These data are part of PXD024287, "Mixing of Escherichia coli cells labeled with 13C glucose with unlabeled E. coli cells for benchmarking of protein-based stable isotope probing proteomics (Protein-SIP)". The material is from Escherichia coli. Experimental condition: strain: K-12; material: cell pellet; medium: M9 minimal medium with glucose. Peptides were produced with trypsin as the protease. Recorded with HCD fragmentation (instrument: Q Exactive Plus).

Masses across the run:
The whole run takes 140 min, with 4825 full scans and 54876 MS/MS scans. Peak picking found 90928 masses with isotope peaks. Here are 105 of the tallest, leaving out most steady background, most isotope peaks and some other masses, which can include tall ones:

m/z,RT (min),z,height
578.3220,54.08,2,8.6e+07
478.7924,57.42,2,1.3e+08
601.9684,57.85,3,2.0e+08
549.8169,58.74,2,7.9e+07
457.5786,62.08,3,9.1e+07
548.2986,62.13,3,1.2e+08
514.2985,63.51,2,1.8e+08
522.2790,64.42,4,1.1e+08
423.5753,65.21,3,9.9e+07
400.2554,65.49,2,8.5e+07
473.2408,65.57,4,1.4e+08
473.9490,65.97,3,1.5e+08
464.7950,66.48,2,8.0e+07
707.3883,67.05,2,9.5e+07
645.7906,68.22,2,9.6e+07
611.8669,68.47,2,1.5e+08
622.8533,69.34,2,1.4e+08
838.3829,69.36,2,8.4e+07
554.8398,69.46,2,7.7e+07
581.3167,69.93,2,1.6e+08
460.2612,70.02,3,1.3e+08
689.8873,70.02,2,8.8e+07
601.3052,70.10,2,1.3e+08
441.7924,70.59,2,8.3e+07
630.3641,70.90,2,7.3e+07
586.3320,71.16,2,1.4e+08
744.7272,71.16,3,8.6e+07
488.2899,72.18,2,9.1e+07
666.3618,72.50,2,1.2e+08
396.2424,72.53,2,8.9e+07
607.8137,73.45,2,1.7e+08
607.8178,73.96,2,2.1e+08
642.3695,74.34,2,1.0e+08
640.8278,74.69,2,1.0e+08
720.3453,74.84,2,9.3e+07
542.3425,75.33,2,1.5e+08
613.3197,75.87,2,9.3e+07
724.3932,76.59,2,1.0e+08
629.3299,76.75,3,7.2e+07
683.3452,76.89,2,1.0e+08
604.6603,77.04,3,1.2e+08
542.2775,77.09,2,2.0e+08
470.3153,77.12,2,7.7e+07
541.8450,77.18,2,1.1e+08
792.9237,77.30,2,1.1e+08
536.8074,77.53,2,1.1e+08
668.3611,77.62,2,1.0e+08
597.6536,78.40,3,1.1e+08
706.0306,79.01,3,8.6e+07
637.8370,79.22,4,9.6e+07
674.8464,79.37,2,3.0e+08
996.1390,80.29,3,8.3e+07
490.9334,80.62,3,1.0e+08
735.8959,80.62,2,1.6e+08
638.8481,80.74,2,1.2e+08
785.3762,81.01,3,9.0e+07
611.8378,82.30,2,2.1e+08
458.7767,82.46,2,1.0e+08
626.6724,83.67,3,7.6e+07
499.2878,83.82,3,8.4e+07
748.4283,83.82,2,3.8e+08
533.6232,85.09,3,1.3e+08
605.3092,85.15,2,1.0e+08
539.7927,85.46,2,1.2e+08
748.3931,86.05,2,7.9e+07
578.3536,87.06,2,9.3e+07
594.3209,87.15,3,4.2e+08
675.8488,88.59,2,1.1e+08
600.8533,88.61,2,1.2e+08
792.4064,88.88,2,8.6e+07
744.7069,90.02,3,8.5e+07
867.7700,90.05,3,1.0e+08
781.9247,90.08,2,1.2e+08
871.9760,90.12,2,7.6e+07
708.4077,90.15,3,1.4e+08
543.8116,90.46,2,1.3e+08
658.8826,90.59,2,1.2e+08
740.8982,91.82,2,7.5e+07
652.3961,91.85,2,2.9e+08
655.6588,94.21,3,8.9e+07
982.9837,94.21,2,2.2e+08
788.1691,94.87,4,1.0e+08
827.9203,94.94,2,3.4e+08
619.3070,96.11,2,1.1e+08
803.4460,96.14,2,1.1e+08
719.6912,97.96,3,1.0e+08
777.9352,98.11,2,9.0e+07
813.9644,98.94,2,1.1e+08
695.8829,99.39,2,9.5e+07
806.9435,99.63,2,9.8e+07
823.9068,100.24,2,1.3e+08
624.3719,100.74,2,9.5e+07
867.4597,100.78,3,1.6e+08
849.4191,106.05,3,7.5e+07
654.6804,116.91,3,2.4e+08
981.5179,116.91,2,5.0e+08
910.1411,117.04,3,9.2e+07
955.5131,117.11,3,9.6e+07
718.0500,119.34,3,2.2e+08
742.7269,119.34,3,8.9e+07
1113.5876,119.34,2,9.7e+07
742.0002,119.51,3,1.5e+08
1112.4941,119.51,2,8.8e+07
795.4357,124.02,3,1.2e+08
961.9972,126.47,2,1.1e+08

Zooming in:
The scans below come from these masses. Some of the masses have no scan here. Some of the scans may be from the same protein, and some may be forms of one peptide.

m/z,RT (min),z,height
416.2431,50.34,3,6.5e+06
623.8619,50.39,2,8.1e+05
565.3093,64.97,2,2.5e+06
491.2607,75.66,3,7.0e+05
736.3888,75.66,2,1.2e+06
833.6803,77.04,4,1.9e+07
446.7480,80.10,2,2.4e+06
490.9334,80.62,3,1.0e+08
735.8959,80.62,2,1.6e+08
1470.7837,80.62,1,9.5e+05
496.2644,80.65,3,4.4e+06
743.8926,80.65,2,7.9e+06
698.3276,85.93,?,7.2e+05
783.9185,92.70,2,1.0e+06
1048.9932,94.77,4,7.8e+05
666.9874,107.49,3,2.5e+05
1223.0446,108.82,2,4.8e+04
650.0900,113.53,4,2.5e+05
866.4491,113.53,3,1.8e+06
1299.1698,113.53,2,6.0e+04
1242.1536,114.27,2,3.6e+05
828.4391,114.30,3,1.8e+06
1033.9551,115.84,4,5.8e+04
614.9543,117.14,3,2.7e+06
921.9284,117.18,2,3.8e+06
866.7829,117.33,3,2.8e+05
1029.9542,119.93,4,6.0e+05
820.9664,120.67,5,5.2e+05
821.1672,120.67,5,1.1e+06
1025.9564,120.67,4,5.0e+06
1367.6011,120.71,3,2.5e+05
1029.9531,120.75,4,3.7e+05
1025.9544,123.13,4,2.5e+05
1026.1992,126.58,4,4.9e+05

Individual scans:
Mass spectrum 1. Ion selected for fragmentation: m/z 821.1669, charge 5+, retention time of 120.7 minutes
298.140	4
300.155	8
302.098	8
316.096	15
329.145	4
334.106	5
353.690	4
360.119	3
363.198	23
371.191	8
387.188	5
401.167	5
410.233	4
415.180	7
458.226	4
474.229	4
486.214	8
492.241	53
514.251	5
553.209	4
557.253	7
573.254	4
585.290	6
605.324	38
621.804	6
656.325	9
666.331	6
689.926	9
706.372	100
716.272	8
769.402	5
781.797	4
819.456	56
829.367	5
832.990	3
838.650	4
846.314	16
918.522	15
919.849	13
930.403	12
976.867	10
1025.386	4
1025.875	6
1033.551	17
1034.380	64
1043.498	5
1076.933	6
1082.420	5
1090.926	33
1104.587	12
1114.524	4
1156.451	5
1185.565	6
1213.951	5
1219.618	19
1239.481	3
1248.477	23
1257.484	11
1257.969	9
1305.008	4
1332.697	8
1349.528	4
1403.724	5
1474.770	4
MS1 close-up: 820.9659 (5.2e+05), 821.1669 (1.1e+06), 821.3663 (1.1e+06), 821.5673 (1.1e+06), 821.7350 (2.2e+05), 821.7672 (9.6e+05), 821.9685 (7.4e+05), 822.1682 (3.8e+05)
Fragment ions:
- 300.155: int. ALD
- 302.098: int. DAD
- 316.096: int. MDS-H2O
- 334.106: int. MDS
- 353.690: y6^2
- 363.198: y3
- 371.191: int. AALD
- 387.188: int. DSIA
- 401.167: int. DADV
- 410.233: y7^2
- 415.180: int. LDAD
- 458.226: int. DTQI
- 474.229: y4-H2O
- 492.241: y4
- 573.254: b5
- 605.324: y5
- 689.926: b16^3
- 706.372: y6
- 781.797: b12^2
- 819.456: y7
- 838.650: b20^3
- 846.314: b13^2
- 918.522: y8
- 919.849: b14^2
- 930.403: b8-H2O
- 976.867: b15^2
- 1025.386: b16-H2O^2
- 1025.875: b16-NH3^2
- 1033.551: y9
- 1034.380: b16^2
- 1082.420: b17-NH3^2
- 1090.926: b17^2
- 1104.587: y10
- 1156.451: b18^2
- 1213.951: b19^2
- 1219.618: y11
- 1239.481: b10
- 1248.477: b20-H2O^2
- 1257.484: b20^2
- 1305.008: b21-H2O^2
- 1332.697: y12
- 1349.528: b22^2
- 1403.724: y13
- 1474.770: y14
Top hit: DDTQIHTHMC(+57.02)YC(+57.02)EFNDIMDSIAALDADVITIETSR via the M+1 peak
Assignment confidence: almost certain, 99%

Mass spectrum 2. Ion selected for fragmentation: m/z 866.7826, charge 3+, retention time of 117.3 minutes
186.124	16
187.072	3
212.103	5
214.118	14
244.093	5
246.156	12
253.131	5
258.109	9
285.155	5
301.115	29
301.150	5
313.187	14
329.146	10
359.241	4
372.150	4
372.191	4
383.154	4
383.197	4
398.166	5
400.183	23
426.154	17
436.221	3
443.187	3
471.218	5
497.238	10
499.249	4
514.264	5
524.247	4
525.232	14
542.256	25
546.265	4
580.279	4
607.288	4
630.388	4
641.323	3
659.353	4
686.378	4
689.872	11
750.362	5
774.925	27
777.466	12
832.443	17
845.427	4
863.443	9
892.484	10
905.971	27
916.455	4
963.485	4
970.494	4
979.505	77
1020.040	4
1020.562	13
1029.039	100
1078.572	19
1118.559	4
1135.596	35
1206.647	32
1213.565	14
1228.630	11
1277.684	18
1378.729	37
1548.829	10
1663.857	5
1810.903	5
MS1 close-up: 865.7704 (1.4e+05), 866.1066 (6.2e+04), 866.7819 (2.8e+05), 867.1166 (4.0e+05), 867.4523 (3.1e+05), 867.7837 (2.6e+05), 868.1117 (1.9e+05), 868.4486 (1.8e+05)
Fragment ions:
- 186.124: int. NV-CO
- 187.072: int. AN(+0.98)
- 214.118: int. NV
- 246.156: y2
- 258.109: b3
- 285.155: int. ANV
- 301.115: int. N(+0.98)AN
- 301.150: a4
- 313.187: int. NVV
- 329.146: b4
- 359.241: y3
- 372.150: int. AN(+0.98)AN
- 400.183: int. N(+0.98)ANV
- 426.154: b5-NH3
- 443.187: b5
- 514.264: a6
- 524.247: b6-H2O
- 525.232: b6-NH3
- 542.256: b6
- 630.388: y6
- 641.323: b7
- 689.872: y13^2
- 774.925: y15^2
- 777.466: y7
- 832.443: y16^2
- 892.484: y8
- 905.971: y17^2
- 970.494: y18-H2O^2
- 979.505: y18^2
- 1020.040: y19-H2O^2
- 1029.039: y19^2
- 1078.572: y20^2
- 1135.596: y21^2
- 1206.647: y11
- 1228.630: y23^2
- 1277.684: y12
- 1378.729: y13
- 1548.829: y15
- 1663.857: y16
Top hit: AAN(+0.98)ANVVFFDGITAGEKDFSALIAR
Assignment confidence: highly likely, 90%

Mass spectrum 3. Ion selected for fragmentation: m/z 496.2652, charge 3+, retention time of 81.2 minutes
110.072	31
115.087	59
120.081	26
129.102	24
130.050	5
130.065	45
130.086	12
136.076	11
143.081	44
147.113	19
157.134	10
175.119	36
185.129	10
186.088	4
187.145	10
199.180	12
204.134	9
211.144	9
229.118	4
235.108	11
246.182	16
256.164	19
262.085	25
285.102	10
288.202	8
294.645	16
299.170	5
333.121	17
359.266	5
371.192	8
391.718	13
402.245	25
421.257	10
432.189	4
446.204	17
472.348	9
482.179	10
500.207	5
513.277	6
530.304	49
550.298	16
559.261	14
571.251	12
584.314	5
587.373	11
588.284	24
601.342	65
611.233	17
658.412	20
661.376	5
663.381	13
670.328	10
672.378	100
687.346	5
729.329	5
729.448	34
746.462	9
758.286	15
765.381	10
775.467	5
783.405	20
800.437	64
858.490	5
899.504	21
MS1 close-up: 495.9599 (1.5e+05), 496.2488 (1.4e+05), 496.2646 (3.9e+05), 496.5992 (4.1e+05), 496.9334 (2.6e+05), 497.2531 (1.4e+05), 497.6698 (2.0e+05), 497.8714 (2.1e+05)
Fragment ions:
- 115.087: a2
- 143.081: b2
- 157.134: int. AL-CO
- 175.119: y1
- 185.129: int. AL
- 186.088: int. AN
- 256.164: b3
- 262.085: int. NM(+15.99)
- 288.202: y2
- 299.170: int. LAN
- 333.121: int. ANM(+15.99)
- 402.245: y3
- 432.189: int. ANM(+15.99)V
- 446.204: int. LANM(+15.99)
- 513.277: y4-NH3
- 530.304: y4
- 571.251: b6-NH3
- 584.314: y5-NH3
- 588.284: b6
- 601.342: y5
- 670.328: b7-NH3
- 672.378: y6
- 687.346: b7
- 783.405: y7-NH3
- 800.437: y7
- 899.504: y8
Top hit: AALANM(+15.99)VQAAQNLR
Assignment confidence: almost certain, 99%

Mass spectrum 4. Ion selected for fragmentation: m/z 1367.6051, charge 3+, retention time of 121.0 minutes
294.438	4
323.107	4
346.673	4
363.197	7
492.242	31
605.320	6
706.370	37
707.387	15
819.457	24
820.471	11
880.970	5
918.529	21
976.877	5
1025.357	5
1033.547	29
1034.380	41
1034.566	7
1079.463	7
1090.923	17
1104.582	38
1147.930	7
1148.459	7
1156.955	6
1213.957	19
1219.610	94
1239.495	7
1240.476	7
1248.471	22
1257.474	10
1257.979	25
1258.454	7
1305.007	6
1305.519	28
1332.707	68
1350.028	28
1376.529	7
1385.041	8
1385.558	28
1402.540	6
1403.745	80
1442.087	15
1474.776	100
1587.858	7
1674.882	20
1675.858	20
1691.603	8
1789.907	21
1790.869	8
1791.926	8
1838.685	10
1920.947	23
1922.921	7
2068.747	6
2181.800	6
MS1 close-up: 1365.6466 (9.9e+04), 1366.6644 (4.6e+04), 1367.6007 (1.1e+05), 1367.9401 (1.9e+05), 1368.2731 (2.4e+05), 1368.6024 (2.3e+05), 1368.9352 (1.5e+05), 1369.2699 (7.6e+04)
Fragment ions:
- 363.197: y3
- 492.242: y4
- 605.320: y5
- 706.370: y6
- 819.457: y7
- 918.529: y8
- 976.877: b15^2
- 1033.547: y9
- 1034.380: b16^2
- 1079.463: b9
- 1090.923: b17^2
- 1104.582: y10
- 1147.930: b18-NH3^2
- 1213.957: b19^2
- 1219.610: y11
- 1239.495: b10
- 1248.471: b20-H2O^2
- 1257.474: b20^2
- 1257.979: b20^2 M+1
- 1305.007: b21-H2O^2
- 1305.519: b21-NH3^2
- 1332.707: y12
- 1376.529: b23-NH3^2
- 1385.041: b23^2
- 1402.540: b11
- 1403.745: y13
- 1474.776: y14
- 1587.858: y15
- 1674.882: y16
- 1691.603: b13
- 1789.907: y17
- 1838.685: b14
- 1920.947: y18
Top hit: DDTQIHTHMC(+57.02)YC(+57.02)EFNDIMDSIAALDADVITIETSR
Assignment confidence: almost certain, 99%

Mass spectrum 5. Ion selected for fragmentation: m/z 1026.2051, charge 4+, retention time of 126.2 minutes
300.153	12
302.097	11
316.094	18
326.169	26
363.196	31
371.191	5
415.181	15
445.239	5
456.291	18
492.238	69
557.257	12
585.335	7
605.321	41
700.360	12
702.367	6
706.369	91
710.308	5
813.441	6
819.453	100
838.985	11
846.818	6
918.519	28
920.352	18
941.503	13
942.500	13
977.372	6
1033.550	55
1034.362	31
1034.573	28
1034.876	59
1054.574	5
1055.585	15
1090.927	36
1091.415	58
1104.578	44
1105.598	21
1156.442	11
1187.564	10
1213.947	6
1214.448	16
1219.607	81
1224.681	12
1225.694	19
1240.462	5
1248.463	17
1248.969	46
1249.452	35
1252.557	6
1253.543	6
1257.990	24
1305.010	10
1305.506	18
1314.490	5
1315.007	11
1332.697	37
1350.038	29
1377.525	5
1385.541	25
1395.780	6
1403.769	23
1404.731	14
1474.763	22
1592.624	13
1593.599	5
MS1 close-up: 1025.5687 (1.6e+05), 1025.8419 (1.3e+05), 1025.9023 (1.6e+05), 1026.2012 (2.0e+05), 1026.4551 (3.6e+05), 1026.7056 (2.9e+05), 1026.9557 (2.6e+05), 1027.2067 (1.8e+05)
Compared with scan 4, this peptide measures about 1.00 Da heavier. Shared peaks include scan 4's y6, y7, y8, y9, y10, y11, y12 and y14. Shifted by that mass, divided by the ion's charge: scan 4's b15^2 to 977.372, b16^2 to 1034.876, b17^2 to 1091.415, b19^2 to 1214.448, b23^2 to 1385.541.
Fragment ions:
- 300.153: int. ALD
- 302.097: int. DAD
- 363.196: y3
- 371.191: int. AALD
- 415.181: int. LDAD
- 492.238: y4
- 605.321: y5
- 702.367: y13^2
- 706.369: y6
- 710.308: b6
- 819.453: y7
- 838.985: b20^3
- 918.519: y8
- 977.372: b15^2
- 1033.550: y9
- 1034.876: b16^2
- 1091.415: b17^2
- 1104.578: y10
- 1214.448: b19^2
- 1219.607: y11
- 1248.969: b20-H2O^2
- 1249.452: b20-NH3^2
- 1305.506: b21-H2O^2
- 1314.490: b21^2
- 1332.697: y12
- 1350.038: b22^2
- 1385.541: b23^2
- 1474.763: y14
- 1592.624: b27^2
Top hit: DDTQIHTHMC(+57.02)YC(+57.02)EFN(+0.98)DIMDSIAALDADVITIETSR
Assignment confidence: more likely than not, 80%
Also possible: DDTQ(+0.98)IHTHMC(+57.02)YC(+57.02)EFNDIMDSIAALDADVITIETSR (less likely, 10%)

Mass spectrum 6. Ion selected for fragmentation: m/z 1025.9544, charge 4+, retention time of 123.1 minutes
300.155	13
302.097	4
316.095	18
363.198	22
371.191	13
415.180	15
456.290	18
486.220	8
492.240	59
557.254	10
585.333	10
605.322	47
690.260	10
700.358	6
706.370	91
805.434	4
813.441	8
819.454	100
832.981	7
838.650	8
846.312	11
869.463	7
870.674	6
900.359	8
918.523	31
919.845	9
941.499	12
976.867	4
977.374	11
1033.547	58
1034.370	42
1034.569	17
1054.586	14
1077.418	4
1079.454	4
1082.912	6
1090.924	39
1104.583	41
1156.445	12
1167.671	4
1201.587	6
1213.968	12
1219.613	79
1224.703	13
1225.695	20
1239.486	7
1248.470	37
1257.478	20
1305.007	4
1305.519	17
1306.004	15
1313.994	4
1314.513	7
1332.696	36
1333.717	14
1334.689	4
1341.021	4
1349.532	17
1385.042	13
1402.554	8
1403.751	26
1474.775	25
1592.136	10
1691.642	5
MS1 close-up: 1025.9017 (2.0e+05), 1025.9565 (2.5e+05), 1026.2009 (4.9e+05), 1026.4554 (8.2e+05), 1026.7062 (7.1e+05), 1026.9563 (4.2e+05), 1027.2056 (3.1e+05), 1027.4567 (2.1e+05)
Same neutral mass as scan 4, at another charge, but 2 min later. Recurring here: that scan's y6, y7, y8, y9, y10, y11, y12 and y14.
Fragment ions:
- 300.155: int. ALD
- 302.097: int. DAD
- 363.198: y3
- 371.191: int. AALD
- 415.180: int. LDAD
- 492.240: y4
- 605.322: y5
- 706.370: y6
- 819.454: y7
- 838.650: b20^3
- 846.312: b13^2
- 918.523: y8
- 919.845: b14^2
- 976.867: b15^2
- 1033.547: y9
- 1079.454: b9
- 1090.924: b17^2
- 1104.583: y10
- 1156.445: b18^2
- 1213.968: b19^2
- 1219.613: y11
- 1239.486: b10
- 1248.470: b20-H2O^2
- 1257.478: b20^2
- 1305.007: b21-H2O^2
- 1332.696: y12
- 1341.021: b22-NH3^2
- 1349.532: b22^2
- 1385.042: b23^2
- 1402.554: b11
- 1474.775: y14
- 1592.136: b27^2
Top hit: DDTQIHTHMC(+57.02)YC(+57.02)EFNDIMDSIAALDADVITIETSR
Assignment confidence: almost certain, 99%

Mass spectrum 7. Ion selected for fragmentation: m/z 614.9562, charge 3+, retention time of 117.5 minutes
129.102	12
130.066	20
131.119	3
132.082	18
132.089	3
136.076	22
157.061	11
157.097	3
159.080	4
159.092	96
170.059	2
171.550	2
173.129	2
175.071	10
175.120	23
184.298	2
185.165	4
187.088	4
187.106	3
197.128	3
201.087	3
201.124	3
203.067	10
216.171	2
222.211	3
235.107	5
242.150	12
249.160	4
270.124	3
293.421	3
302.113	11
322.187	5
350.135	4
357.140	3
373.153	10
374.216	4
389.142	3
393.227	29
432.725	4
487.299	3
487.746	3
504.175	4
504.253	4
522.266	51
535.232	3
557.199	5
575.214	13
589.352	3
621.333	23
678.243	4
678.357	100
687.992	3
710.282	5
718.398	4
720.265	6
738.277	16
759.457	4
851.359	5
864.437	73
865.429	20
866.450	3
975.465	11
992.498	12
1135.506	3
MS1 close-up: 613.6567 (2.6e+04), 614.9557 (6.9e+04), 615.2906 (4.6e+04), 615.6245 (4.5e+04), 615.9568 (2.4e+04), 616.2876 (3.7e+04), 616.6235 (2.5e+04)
Fragment ions:
- 129.102: int. GV-CO
- 136.076: immonium Y
- 157.097: int. GV
- 159.092: immonium W
- 175.071: a2
- 175.120: y1
- 201.087: int. EA
- 203.067: b2
- 235.107: int. AY
- 242.150: int. LQ
- 302.113: int. DW
- 322.187: y2
- 350.135: int. DAY
- 373.153: int. WDA
- 389.142: b3
- 393.227: y3
- 432.725: y7^2
- 487.746: y8-H2O^2
- 504.175: b4
- 504.253: y4-H2O
- 522.266: y4
- 557.199: b5-H2O
- 575.214: b5
- 621.333: y5
- 678.357: y6
- 710.282: a6
- 720.265: b6-H2O
- 738.277: b6
- 851.359: b7
- 864.437: y7
- 975.465: y8-NH3
- 992.498: y8
Top hit: SDWDAYLQWGVEAFR
Assignment confidence: highly likely, 90%

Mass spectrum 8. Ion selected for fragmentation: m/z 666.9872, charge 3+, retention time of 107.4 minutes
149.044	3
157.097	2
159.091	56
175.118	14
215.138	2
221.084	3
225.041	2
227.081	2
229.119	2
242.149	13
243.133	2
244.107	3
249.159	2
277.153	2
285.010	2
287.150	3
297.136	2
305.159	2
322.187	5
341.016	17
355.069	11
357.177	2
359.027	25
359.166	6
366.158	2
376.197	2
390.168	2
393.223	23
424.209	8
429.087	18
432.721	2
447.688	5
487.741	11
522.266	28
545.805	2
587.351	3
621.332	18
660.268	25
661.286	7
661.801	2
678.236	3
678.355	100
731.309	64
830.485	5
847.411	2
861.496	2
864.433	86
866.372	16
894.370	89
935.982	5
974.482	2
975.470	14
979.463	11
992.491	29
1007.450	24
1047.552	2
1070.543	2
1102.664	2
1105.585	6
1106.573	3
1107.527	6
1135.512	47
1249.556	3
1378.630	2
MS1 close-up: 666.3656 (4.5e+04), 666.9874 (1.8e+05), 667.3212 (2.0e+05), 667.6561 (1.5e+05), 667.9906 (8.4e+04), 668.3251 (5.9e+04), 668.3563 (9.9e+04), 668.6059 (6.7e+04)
Against scan 7, this peptide measures about 156.09 Da heavier. The peaks in common include that scan's y2, y3, y4, y5, y6, y7, y7^2 and y8. Moved by the same mass: that scan's b2 to 359.166 (b3 here), b4 to 660.268 (b5 here), b5 to 731.309 (b6 here), b6 to 894.370 (b7 here), b7 to 1007.450 (b8 here).
Fragment ions:
- 157.097: int. GV
- 159.091: immonium W
- 175.118: y1
- 229.119: int. VE
- 242.149: int. LQ
- 244.107: int. WG
- 249.159: int. YL-CO
- 277.153: int. YL
- 305.159: y2-NH3
- 322.187: y2
- 357.177: int. GVEA
- 359.166: b3
- 366.158: b6^2
- 376.197: y3-NH3
- 393.223: y3
- 424.209: y7-NH3^2
- 432.721: y7^2
- 447.688: b7^2
- 487.741: y8-H2O^2
- 522.266: y4
- 621.332: y5
- 660.268: b5
- 678.355: y6
- 731.309: b6
- 847.411: y7-NH3
- 864.433: y7
- 866.372: a7
- 894.370: b7
- 974.482: y8-H2O
- 975.470: y8-NH3
- 979.463: a8
- 992.491: y8
- 1007.450: b8
- 1105.585: y9
- 1135.512: b9
Top hit: RSDWDAYLQWGVEAFR
Assignment confidence: almost certain, 99%

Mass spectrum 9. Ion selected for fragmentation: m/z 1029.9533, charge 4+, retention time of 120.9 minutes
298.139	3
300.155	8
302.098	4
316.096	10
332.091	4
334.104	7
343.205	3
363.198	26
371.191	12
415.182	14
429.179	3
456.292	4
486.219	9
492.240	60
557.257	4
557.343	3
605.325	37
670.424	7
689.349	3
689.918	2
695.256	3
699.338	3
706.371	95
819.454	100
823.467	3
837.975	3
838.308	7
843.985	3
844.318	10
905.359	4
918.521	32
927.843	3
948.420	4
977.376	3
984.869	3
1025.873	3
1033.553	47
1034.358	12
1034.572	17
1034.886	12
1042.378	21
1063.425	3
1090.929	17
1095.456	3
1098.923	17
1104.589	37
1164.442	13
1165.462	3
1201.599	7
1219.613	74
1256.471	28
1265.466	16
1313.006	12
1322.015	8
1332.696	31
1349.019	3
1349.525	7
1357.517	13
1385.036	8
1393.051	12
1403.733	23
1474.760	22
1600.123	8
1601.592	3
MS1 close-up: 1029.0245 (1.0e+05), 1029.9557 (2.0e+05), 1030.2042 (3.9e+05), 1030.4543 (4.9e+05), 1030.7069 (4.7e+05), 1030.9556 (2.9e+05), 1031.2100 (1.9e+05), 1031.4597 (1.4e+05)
Against scan 4, the neutral mass is about 15.99 Da heavier. The peaks in common include that scan's y7, y8, y9, y10, y11, y12, y13 and y14. Shifted by that mass, divided by the ion's charge: scan 4's b9 to 1095.456, b15^2 to 984.869, b16^2 to 1042.378, b17^2 to 1098.923, b20^2 to 1265.466.
Fragment ions:
- 300.155: int. ALD
- 302.098: int. DAD
- 316.096: int. MDS-H2O
- 334.104: int. MDS
- 363.198: y3
- 371.191: int. AALD
- 415.182: int. LDAD
- 492.240: y4
- 605.325: y5
- 689.349: y6-NH3
- 695.256: b16^3
- 706.371: y6
- 819.454: y7
- 843.985: b20^3
- 905.359: b22^3
- 918.521: y8
- 927.843: b14^2
- 948.420: b8
- 984.869: b15^2
- 1033.553: y9
- 1042.378: b16^2
- 1095.456: b9
- 1098.923: b17^2
- 1104.589: y10
- 1164.442: b18^2
- 1201.599: y11-H2O
- 1219.613: y11
- 1256.471: b20-H2O^2
- 1265.466: b20^2
- 1313.006: b21-H2O^2
- 1322.015: b21^2
- 1332.696: y12
- 1349.019: b22-NH3^2
- 1349.525: b22-NH3^2 M+1
- 1393.051: b23^2
- 1403.733: y13
- 1474.760: y14
- 1600.123: b27^2
Top hit: DDTQIHTHM(+15.99)C(+57.02)YC(+57.02)EFNDIMDSIAALDADVITIETSR
Assignment confidence: almost certain, 99%

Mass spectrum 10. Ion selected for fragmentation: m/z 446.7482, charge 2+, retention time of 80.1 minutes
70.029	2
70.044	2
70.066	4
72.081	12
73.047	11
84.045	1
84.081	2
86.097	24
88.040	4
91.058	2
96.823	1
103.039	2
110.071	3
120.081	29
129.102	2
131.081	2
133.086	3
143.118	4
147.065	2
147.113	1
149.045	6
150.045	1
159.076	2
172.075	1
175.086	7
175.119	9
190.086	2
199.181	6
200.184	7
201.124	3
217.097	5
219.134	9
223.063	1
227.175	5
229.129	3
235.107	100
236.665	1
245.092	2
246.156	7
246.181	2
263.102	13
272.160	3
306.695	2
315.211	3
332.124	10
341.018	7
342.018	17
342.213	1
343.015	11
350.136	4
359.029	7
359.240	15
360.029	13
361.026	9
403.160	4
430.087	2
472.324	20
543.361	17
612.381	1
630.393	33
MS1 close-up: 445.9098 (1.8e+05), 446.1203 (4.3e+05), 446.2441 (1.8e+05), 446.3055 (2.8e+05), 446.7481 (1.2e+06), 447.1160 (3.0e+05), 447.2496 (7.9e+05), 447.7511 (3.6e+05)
Relative to scan 2, this peptide measures about 1705.84 Da lighter. Shared peaks include that scan's y2, y3 and y6.
Fragment ions:
- 86.097: immonium L/I
- 88.040: a1
- 120.081: immonium F
- 131.081: int. SA-CO
- 159.076: int. SA
- 175.119: y1
- 199.181: int. LI-CO
- 227.175: int. LI
- 229.129: y2-NH3
- 235.107: a2
- 236.665: y4^2
- 245.092: b2-H2O
- 246.156: y2
- 263.102: b2
- 272.160: int. SAL
- 306.695: y6-H2O^2
- 332.124: b3-H2O
- 342.213: y3-NH3
- 350.136: b3
- 359.240: y3
- 403.160: b4-H2O
- 472.324: y4
- 543.361: y5
- 612.381: y6-H2O
- 630.393: y6
Top hit: DFSALIAR
Assignment confidence: almost certain, 99%

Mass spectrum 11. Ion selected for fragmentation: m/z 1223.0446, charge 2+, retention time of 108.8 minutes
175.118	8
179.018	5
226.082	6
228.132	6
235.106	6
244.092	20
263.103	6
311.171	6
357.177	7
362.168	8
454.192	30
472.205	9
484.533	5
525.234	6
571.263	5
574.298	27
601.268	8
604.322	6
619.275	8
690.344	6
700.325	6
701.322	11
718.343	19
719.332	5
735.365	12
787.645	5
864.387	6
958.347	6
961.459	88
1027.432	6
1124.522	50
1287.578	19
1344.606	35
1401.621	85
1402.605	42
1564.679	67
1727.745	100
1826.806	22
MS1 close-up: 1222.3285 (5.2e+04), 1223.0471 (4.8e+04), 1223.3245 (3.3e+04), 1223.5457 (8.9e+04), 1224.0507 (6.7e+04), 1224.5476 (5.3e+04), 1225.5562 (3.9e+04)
Fragment ions:
- 175.118: y1
- 226.082: b2-H2O
- 228.132: int. NI
- 235.106: int. DF-CO
- 244.092: b2
- 263.103: int. DF
- 357.177: b3
- 362.168: int. DFV
- 454.192: b4-H2O
- 472.205: b4
- 525.234: int. DFVY
- 601.268: b5-H2O
- 604.322: y5
- 619.275: b5
- 690.344: a6
- 700.325: b6-H2O
- 701.322: y12^2
- 718.343: b6
- 735.365: y6
- 864.387: y14^2
- 961.459: y8
- 1027.432: b8-NH3
- 1124.522: y9
- 1287.578: y10
- 1344.606: y11
- 1401.621: y12
- 1564.679: y13
- 1727.745: y14
- 1826.806: y15
Top hit: ENIDFVYYGGYYPEMGQMLR
Assignment confidence: almost certain, 99%

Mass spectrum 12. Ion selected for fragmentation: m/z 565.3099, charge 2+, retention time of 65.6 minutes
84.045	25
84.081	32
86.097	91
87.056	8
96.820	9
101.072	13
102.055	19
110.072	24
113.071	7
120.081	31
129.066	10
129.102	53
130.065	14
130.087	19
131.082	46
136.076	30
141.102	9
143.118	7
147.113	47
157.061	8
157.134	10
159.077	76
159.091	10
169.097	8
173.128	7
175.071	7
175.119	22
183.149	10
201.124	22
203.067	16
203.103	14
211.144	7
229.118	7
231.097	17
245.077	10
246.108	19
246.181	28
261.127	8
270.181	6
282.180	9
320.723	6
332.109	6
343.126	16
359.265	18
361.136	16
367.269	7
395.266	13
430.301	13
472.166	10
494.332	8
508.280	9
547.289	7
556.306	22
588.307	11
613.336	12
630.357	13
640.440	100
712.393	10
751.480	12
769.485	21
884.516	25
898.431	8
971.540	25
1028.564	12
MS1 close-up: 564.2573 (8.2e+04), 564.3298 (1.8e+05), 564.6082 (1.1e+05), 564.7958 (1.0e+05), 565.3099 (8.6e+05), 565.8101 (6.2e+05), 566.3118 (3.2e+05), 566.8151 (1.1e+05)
Fragment ions:
- 84.045: immonium E-H2O
- 84.081: immonium K-NH3
- 86.097: immonium L/I
- 102.055: immonium E
- 129.102: y1-H2O
- 130.087: y1-NH3
- 131.082: a2
- 147.113: y1
- 159.077: b2
- 175.071: int. SD-CO
- 183.149: int. PL-CO
- 203.067: int. SD
- 211.144: int. PL
- 245.077: int. DE
- 246.108: b3
- 246.181: y2
- 282.180: int. PLA
- 320.723: y6^2
- 332.109: int. SDE
- 343.126: b4-H2O
- 359.265: y3
- 361.136: b4
- 395.266: int. PLAL
- 430.301: y4
- 472.166: b5-H2O
- 494.332: int. PLALV
- 556.306: prec-H2O^2
- 640.440: y6
- 751.480: y7-H2O
- 769.485: y7
- 884.516: y8
- 971.540: y9
- 1028.564: y10
Top hit: TGSDEPLALVK
Assignment confidence: almost certain, 99%

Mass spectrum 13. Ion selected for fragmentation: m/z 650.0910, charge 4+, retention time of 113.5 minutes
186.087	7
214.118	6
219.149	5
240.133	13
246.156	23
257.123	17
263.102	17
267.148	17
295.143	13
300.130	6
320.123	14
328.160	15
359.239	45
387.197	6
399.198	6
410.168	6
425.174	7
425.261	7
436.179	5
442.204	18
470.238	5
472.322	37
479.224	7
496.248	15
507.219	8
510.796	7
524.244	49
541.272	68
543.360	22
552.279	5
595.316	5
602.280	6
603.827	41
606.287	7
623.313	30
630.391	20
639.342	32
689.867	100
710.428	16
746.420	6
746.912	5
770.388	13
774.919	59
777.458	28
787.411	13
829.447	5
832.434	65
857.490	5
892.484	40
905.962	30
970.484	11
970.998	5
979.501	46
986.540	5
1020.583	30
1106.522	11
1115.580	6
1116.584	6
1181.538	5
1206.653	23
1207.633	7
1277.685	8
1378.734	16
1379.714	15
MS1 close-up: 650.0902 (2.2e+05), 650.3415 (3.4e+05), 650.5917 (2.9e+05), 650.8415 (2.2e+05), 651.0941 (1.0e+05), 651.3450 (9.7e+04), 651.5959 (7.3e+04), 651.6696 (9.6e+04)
Relative to scan 2, this peptide measures about 0.99 Da lighter. The peaks in common include that scan's y11, y12, y13, y13^2, y15^2, y16^2, y17^2 and y18^2. Shifted by that mass: that scan's b3 to 257.123, b4 to 328.160, b5 to 442.204, b6 to 541.272.
Fragment ions:
- 186.087: int. AN
- 214.118: int. NV
- 246.156: y2
- 257.123: b3
- 263.102: int. FD
- 267.148: int. FF-CO
- 295.143: int. FF
- 300.130: int. NAN
- 320.123: int. FDG
- 328.160: b4
- 359.239: y3
- 399.198: int. NANV
- 410.168: int. FFD
- 425.174: b5-NH3
- 442.204: b5
- 472.322: y4
- 510.796: y9^2
- 524.244: b6-NH3
- 541.272: b6
- 543.360: y5
- 595.316: y11-NH3^2
- 603.827: y11^2
- 623.313: b7-NH3
- 630.391: y6
- 639.342: y12^2
- 689.867: y13^2
- 746.420: y14^2
- 770.388: b8-NH3
- 774.919: y15^2
- 777.458: y7
- 787.411: b8
- 832.434: y16^2
- 892.484: y8
- 905.962: y17^2
- 970.484: y18-H2O^2
- 970.998: y18-NH3^2
- 979.501: y18^2
- 1020.583: y9
- 1106.522: b11
- 1206.653: y11
- 1277.685: y12
- 1378.734: y13
Top hit: AANANVVFFDGITAGEKDFSALIAR
Assignment confidence: almost certain, 99%

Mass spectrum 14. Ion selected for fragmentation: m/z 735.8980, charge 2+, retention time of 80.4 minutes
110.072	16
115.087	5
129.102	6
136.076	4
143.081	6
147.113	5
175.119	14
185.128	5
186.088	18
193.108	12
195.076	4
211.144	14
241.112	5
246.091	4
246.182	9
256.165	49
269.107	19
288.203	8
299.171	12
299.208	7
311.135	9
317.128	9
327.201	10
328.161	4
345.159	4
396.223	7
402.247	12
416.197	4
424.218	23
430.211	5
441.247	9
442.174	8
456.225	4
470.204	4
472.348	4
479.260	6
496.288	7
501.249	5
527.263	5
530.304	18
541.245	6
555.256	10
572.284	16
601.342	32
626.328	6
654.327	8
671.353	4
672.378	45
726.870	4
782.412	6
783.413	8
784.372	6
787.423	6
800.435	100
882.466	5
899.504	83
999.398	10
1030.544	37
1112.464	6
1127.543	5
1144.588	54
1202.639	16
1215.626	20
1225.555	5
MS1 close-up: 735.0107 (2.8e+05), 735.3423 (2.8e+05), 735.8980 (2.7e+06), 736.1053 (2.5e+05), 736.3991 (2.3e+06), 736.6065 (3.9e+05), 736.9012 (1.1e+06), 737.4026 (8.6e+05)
Compared with scan 3, the neutral mass is about 15.99 Da lighter. The peaks in common include scan 3's y1, y2, y3, y4, y5, y6, y7 and y8. Moved by the same mass: scan 3's b6 to 572.284, b7 to 671.353.
Fragment ions:
- 115.087: a2
- 143.081: b2
- 175.119: y1
- 185.128: int. AL
- 186.088: int. AN
- 246.091: int. NM
- 256.165: b3
- 288.203: y2
- 299.171: int. LAN
- 299.208: a4
- 317.128: int. ANM
- 327.201: b4
- 345.159: int. NMV
- 402.247: y3
- 416.197: int. ANMV
- 424.218: b5-NH3
- 430.211: int. LANM
- 441.247: b5
- 530.304: y4
- 555.256: b6-NH3
- 572.284: b6
- 601.342: y5
- 654.327: b7-NH3
- 671.353: b7
- 672.378: y6
- 783.413: y7-NH3
- 800.435: y7
- 899.504: y8
- 1030.544: y9
- 1144.588: y10
- 1215.626: y11
Top hit: AALANMVQAAQNLR
Assignment confidence: almost certain, 99%

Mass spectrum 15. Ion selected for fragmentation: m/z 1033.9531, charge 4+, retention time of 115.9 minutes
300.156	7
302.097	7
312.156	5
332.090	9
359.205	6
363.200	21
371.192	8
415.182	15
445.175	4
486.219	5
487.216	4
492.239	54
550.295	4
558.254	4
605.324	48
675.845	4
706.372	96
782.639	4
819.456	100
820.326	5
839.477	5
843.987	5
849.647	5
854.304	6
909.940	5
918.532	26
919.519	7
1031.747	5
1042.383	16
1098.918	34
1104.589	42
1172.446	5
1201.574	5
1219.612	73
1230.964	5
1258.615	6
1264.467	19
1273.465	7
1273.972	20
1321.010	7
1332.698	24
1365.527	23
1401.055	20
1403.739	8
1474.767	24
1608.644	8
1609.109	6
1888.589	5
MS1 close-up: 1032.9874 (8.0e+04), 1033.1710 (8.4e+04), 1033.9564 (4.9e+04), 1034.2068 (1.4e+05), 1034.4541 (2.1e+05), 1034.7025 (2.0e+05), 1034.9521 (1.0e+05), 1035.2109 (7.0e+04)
Compared with scan 9, this peptide measures about 16.00 Da heavier. The peaks in common include scan 9's y6, y7, y8, y10, y11, y12, y13 and y14. Shifted by that mass, divided by the ion's charge: that scan's b18^2 to 1172.446, b20^2 to 1273.465, b23^2 to 1401.055.
Fragment ions:
- 300.156: int. ALD
- 302.097: int. DAD
- 363.200: y3
- 371.192: int. AALD
- 415.182: int. LDAD
- 492.239: y4
- 605.324: y5
- 706.372: y6
- 819.456: y7
- 854.304: b13^2
- 918.532: y8
- 1042.383: b16^2
- 1098.918: b17^2
- 1104.589: y10
- 1172.446: b18^2
- 1219.612: y11
- 1264.467: b20-H2O^2
- 1273.465: b20^2
- 1273.972: b20^2 M+1
- 1321.010: b21-H2O^2
- 1332.698: y12
- 1365.527: b22^2
- 1401.055: b23^2
- 1403.739: y13
- 1474.767: y14
Top hit: DDTQIHTHM(+15.99)C(+57.02)YC(+57.02)EFNDIM(+15.99)DSIAALDADVITIETSR
Assignment confidence: highly likely, 90%

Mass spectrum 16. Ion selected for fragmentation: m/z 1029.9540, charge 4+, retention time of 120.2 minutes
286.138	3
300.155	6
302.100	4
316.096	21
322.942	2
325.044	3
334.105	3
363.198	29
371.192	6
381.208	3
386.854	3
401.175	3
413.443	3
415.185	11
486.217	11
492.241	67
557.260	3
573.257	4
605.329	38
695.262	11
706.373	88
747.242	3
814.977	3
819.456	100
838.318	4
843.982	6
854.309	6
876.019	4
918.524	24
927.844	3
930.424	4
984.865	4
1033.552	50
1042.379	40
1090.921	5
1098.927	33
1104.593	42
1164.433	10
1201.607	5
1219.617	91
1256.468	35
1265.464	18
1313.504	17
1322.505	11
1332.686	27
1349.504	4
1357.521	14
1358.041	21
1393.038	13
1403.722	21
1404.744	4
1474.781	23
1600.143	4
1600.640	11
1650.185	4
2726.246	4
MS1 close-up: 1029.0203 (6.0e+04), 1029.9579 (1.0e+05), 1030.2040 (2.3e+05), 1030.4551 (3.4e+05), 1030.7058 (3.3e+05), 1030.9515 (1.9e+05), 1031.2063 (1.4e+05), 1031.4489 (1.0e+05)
The same precursor as scan 9. Recurring here: that scan's y7, y8, y9, y10, y11, y12, y13 and y14.
Fragment ions:
- 286.138: int. ADV
- 300.155: int. ALD
- 302.100: int. DAD
- 316.096: int. MDS-H2O
- 334.105: int. MDS
- 363.198: y3
- 371.192: int. AALD
- 415.185: int. LDAD
- 492.241: y4
- 573.257: b5
- 605.329: y5
- 695.262: b16^3
- 706.373: y6
- 814.977: b19^3
- 819.456: y7
- 843.982: b20^3
- 854.309: b13^2
- 918.524: y8
- 927.844: b14^2
- 930.424: b8-H2O
- 984.865: b15^2
- 1033.552: y9
- 1042.379: b16^2
- 1098.927: b17^2
- 1104.593: y10
- 1164.433: b18^2
- 1201.607: y11-H2O
- 1219.617: y11
- 1256.468: b20-H2O^2
- 1265.464: b20^2
- 1313.504: b21-NH3^2
- 1332.686: y12
- 1357.521: b22^2
- 1393.038: b23^2
- 1403.722: y13
- 1474.781: y14
- 1600.143: b27^2
- 1600.640: b27^2 M+1
Top hit: DDTQIHTHM(+15.99)C(+57.02)YC(+57.02)EFNDIMDSIAALDADVITIETSR
Assignment confidence: almost certain, 98%

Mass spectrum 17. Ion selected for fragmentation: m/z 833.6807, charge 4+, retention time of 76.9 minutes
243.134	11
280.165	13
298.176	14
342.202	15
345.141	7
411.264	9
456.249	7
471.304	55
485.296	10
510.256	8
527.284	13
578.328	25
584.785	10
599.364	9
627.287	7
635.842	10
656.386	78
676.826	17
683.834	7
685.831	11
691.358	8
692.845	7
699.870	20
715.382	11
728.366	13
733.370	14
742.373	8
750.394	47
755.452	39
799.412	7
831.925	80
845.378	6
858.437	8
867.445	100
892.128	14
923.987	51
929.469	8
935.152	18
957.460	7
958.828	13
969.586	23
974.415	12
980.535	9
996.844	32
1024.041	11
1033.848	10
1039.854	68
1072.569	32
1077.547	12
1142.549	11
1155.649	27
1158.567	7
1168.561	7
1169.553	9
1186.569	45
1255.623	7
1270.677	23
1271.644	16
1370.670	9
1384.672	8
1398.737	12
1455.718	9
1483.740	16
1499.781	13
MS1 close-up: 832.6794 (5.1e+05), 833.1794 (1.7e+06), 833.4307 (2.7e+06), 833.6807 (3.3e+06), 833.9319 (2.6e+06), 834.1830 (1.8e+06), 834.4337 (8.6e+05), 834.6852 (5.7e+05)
Fragment ions: none
Top hit: no reliable match
A peptide near this m/z would explain some peaks: VLENAEGDRTTPSIIAYTQDGETLVGQPAKR, 4+, precursor 833.18. Ions: b3 342.202, b4 456.249, y4 471.304, b5 527.284, y5 599.364, y6 656.386, y7 755.452, y9 969.586, y11 1155.649, b11 1186.569, y12 1270.677, y13 1398.737, b14 1483.740, y14 1499.781

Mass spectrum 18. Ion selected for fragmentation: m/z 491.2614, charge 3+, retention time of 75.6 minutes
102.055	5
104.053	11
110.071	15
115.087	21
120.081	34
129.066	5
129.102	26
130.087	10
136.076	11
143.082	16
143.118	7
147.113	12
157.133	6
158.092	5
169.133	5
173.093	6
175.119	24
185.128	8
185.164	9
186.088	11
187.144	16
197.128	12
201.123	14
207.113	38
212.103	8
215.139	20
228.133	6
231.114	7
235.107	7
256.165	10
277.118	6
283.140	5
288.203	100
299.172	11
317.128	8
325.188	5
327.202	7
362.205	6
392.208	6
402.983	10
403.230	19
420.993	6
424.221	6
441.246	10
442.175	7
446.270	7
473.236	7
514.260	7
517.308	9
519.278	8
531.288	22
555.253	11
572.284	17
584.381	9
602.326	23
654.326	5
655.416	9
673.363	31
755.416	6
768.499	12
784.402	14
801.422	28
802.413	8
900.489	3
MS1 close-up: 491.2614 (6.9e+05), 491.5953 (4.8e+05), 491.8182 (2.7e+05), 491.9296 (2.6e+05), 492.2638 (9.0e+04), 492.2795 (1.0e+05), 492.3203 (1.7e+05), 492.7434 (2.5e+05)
Relative to scan 14, this peptide measures about 0.98 Da heavier. The peaks in common include scan 14's b2, b3, b4, b5, b6, y1 and y2. Shifted by that mass: scan 14's y3 to 403.230, y4 to 531.288, y5 to 602.326, y6 to 673.363, y7 to 801.422.
Fragment ions:
- 104.053: immonium M
- 115.087: a2
- 143.082: b2
- 157.133: int. AL-CO
- 158.092: y1-NH3
- 175.119: y1
- 185.128: int. AL
- 186.088: int. AN
- 228.133: int. VQ
- 256.165: b3
- 288.203: y2
- 299.172: int. LAN
- 317.128: int. ANM
- 327.202: b4
- 403.230: y3
- 424.221: b5-NH3
- 441.246: b5
- 514.260: y4-NH3
- 531.288: y4
- 572.284: b6
- 602.326: y5
- 654.326: b7-NH3
- 673.363: y6
- 784.402: y7-NH3
- 801.422: y7
- 900.489: y8
Top hit: AALANMVQAAQN(+0.98)LR
Assignment confidence: almost certain, 99%

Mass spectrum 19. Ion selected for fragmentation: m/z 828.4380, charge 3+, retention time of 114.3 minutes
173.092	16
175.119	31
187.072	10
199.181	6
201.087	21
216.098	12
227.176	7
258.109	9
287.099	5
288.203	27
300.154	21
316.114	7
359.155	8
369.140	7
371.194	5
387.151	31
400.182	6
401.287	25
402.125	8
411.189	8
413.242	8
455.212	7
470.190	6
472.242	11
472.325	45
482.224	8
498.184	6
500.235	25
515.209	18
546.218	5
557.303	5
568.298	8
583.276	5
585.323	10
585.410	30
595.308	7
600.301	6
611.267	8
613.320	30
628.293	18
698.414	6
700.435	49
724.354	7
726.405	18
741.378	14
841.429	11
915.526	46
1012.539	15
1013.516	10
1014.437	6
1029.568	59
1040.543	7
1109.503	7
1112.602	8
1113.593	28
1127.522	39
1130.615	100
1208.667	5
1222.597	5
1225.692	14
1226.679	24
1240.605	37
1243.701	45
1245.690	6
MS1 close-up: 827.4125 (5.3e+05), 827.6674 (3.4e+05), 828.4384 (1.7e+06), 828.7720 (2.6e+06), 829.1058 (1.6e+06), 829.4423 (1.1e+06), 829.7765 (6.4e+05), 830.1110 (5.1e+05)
Fragment ions:
- 173.092: a2
- 175.119: y1
- 187.072: int. EG
- 199.181: int. IL-CO
- 201.087: b2
- 216.098: int. TN
- 227.176: int. IL
- 258.109: b3
- 287.099: int. GDN
- 288.203: y2
- 300.154: int. GEI
- 316.114: int. EGE
- 359.155: a4
- 369.140: b4-H2O
- 387.151: b4
- 400.182: int. GDNI
- 401.287: y3
- 402.125: int. DGDN
- 413.242: int. GEIL
- 472.242: a5
- 472.325: y4
- 482.224: b5-H2O
- 500.235: b5
- 557.303: y10-NH3^2
- 585.323: a6
- 585.410: y5
- 595.308: b6-H2O
- 613.320: b6
- 700.435: y6
- 726.405: b7
- 841.429: b8
- 915.526: y8
- 1012.539: y9-NH3
- 1029.568: y9
- 1109.503: b11-H2O
- 1112.602: y10-H2O
- 1113.593: y20^2
- 1127.522: b11
- 1130.615: y10
- 1222.597: b12-H2O
- 1225.692: y11-H2O
- 1226.679: y11-NH3
- 1240.605: b12
- 1243.701: y11
Top hit: AEGEILLDGDNILTNSQDIALLR
Assignment confidence: almost certain, 99%

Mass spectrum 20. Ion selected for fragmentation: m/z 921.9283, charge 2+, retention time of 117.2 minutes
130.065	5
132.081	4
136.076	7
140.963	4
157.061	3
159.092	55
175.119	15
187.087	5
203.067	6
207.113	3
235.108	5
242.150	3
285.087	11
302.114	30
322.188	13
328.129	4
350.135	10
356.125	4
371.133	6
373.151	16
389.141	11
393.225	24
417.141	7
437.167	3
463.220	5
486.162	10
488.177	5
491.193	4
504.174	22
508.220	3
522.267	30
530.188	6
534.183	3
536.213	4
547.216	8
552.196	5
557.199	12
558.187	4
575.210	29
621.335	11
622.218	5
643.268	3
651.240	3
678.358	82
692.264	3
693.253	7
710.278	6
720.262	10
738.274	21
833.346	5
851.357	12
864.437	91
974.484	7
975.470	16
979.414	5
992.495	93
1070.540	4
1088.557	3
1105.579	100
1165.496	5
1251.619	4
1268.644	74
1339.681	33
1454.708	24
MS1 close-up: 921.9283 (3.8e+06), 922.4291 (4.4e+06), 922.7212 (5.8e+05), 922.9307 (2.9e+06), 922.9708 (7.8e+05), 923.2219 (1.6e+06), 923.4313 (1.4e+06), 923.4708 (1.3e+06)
The same neutral mass as scan 7, in a different charge state and at about the same time. Shared peaks include scan 7's y1, y2, y3, y4, y5, y6, y7 and y8.
Fragment ions:
- 136.076: immonium Y
- 159.092: immonium W
- 175.119: y1
- 203.067: b2
- 207.113: int. AY-CO
- 235.108: int. AY
- 242.150: int. LQ
- 302.114: int. DW
- 322.188: y2
- 350.135: int. DAY
- 371.133: b3-H2O
- 373.151: int. WDA
- 393.225: y3
- 417.141: int. DWD
- 463.220: int. DAYL
- 486.162: b4-H2O
- 488.177: int. DWDA
- 504.174: b4
- 522.267: y4
- 536.213: int. WDAY
- 547.216: a5
- 557.199: b5-H2O
- 575.210: b5
- 621.335: y5
- 678.358: y6
- 710.278: a6
- 720.262: b6-H2O
- 738.274: b6
- 833.346: b7-H2O
- 851.357: b7
- 864.437: y7
- 974.484: y8-H2O
- 975.470: y8-NH3
- 979.414: b8
- 992.495: y8
- 1088.557: y9-NH3
- 1105.579: y9
- 1165.496: b9
- 1251.619: y10-NH3
- 1268.644: y10
- 1339.681: y11
- 1454.708: y12
Top hit: SDWDAYLQWGVEAFR
Assignment confidence: almost certain, 99%

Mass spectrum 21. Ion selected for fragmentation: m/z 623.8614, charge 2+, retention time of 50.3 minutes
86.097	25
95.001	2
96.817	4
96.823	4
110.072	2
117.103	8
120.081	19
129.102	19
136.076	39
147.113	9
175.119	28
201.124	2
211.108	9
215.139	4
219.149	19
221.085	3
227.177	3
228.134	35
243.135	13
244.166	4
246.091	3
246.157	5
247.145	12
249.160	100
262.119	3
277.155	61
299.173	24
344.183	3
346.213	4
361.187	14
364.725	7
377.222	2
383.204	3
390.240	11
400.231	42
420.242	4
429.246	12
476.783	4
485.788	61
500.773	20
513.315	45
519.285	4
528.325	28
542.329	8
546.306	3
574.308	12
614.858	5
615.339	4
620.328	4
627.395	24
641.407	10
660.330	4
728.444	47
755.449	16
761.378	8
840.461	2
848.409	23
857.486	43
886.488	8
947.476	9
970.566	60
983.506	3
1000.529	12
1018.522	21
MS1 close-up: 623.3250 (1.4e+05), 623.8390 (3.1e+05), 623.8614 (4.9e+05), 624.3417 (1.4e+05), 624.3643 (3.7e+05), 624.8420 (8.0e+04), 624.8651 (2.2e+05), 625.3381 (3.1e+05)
Fragment ions:
- 86.097: immonium L/I
- 136.076: immonium Y
- 175.119: y1
- 201.124: int. TV
- 215.139: int. LE-CO
- 227.177: int. IL
- 243.135: int. LE
- 249.160: a2
- 277.155: b2
- 344.183: int. LET
- 364.725: y6^2
- 383.204: y3-NH3
- 390.240: b3
- 400.231: y3
- 420.242: y7-H2O^2
- 429.246: y7^2
- 476.783: y8-H2O^2
- 485.788: y8^2
- 519.285: b4
- 528.325: y4
- 542.329: y9^2
- 614.858: prec-H2O^2
- 620.328: b5
- 627.395: y5
- 728.444: y6
- 840.461: y7-NH3
- 857.486: y7
- 970.566: y8
Top hit: YILETVKPQR
Assignment confidence: almost certain, 99%

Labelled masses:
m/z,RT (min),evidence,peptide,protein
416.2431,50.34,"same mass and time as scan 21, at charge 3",YILETVKPQR,livK
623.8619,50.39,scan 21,YILETVKPQR,livK
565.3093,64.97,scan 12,TGSDEPLALVK,livK
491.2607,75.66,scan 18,AALANMVQAAQN(+0.98)LR,metE
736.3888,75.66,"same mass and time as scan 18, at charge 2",AALANMVQAAQN(+0.98)LR,metE
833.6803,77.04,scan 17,no label,-
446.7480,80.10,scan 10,DFSALIAR,livK
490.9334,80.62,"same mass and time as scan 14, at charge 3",AALANMVQAAQNLR,metE
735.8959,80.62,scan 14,AALANMVQAAQNLR,metE
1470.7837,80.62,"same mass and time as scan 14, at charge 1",AALANMVQAAQNLR,metE
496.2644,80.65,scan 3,AALANM(+15.99)VQAAQNLR,metE
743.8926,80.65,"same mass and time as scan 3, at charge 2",AALANM(+15.99)VQAAQNLR,metE
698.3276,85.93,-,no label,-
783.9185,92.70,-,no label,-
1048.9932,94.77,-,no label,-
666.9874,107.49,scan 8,RSDWDAYLQWGVEAFR,metE
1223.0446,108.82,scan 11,ENIDFVYYGGYYPEMGQMLR,livK
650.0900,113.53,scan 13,AANANVVFFDGITAGEKDFSALIAR,livK
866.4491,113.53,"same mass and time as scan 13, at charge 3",AANANVVFFDGITAGEKDFSALIAR,livK
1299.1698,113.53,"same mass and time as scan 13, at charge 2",AANANVVFFDGITAGEKDFSALIAR,livK
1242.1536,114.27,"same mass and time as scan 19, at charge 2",AEGEILLDGDNILTNSQDIALLR,pstB
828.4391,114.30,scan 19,AEGEILLDGDNILTNSQDIALLR,pstB
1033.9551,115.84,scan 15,DDTQIHTHM(+15.99)C(+57.02)YC(+57.02)EFNDIM(+15.99)DSIAALDADVITIETSR,metE
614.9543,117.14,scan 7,SDWDAYLQWGVEAFR,metE
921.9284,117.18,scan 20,SDWDAYLQWGVEAFR,metE
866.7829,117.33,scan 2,AAN(+0.98)ANVVFFDGITAGEKDFSALIAR,livK
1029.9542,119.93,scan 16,DDTQIHTHM(+15.99)C(+57.02)YC(+57.02)EFNDIMDSIAALDADVITIETSR,metE
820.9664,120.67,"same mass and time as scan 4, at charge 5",DDTQIHTHMC(+57.02)YC(+57.02)EFNDIMDSIAALDADVITIETSR,metE
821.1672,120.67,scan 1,DDTQIHTHMC(+57.02)YC(+57.02)EFNDIMDSIAALDADVITIETSR via the M+1 peak,metE
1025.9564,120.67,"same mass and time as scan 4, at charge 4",DDTQIHTHMC(+57.02)YC(+57.02)EFNDIMDSIAALDADVITIETSR,metE
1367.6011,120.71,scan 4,DDTQIHTHMC(+57.02)YC(+57.02)EFNDIMDSIAALDADVITIETSR,metE
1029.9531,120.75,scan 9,DDTQIHTHM(+15.99)C(+57.02)YC(+57.02)EFNDIMDSIAALDADVITIETSR,metE
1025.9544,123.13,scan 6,DDTQIHTHMC(+57.02)YC(+57.02)EFNDIMDSIAALDADVITIETSR,metE
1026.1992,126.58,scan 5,DDTQIHTHMC(+57.02)YC(+57.02)EFN(+0.98)DIMDSIAALDADVITIETSR (site uncertain),metE

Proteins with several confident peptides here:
- Scans 1, 3, 4, 5, 6, 7, 8, 9, 14, 15, 16, 18 and 20: 4 peptides of 5-methyltetrahydropteroyltriglutamate--homocysteine methyltransferase (metE, P25665). These scans cover residues 611-626, 634-668 and 738-751 of its 753 residues.
- Scans 2, 10, 11, 12, 13 and 21: 5 peptides of Leucine-specific-binding protein (livK, P04816). These scans cover residues 154-163, 187-211, 215-234 and 317-327 of its 369 residues.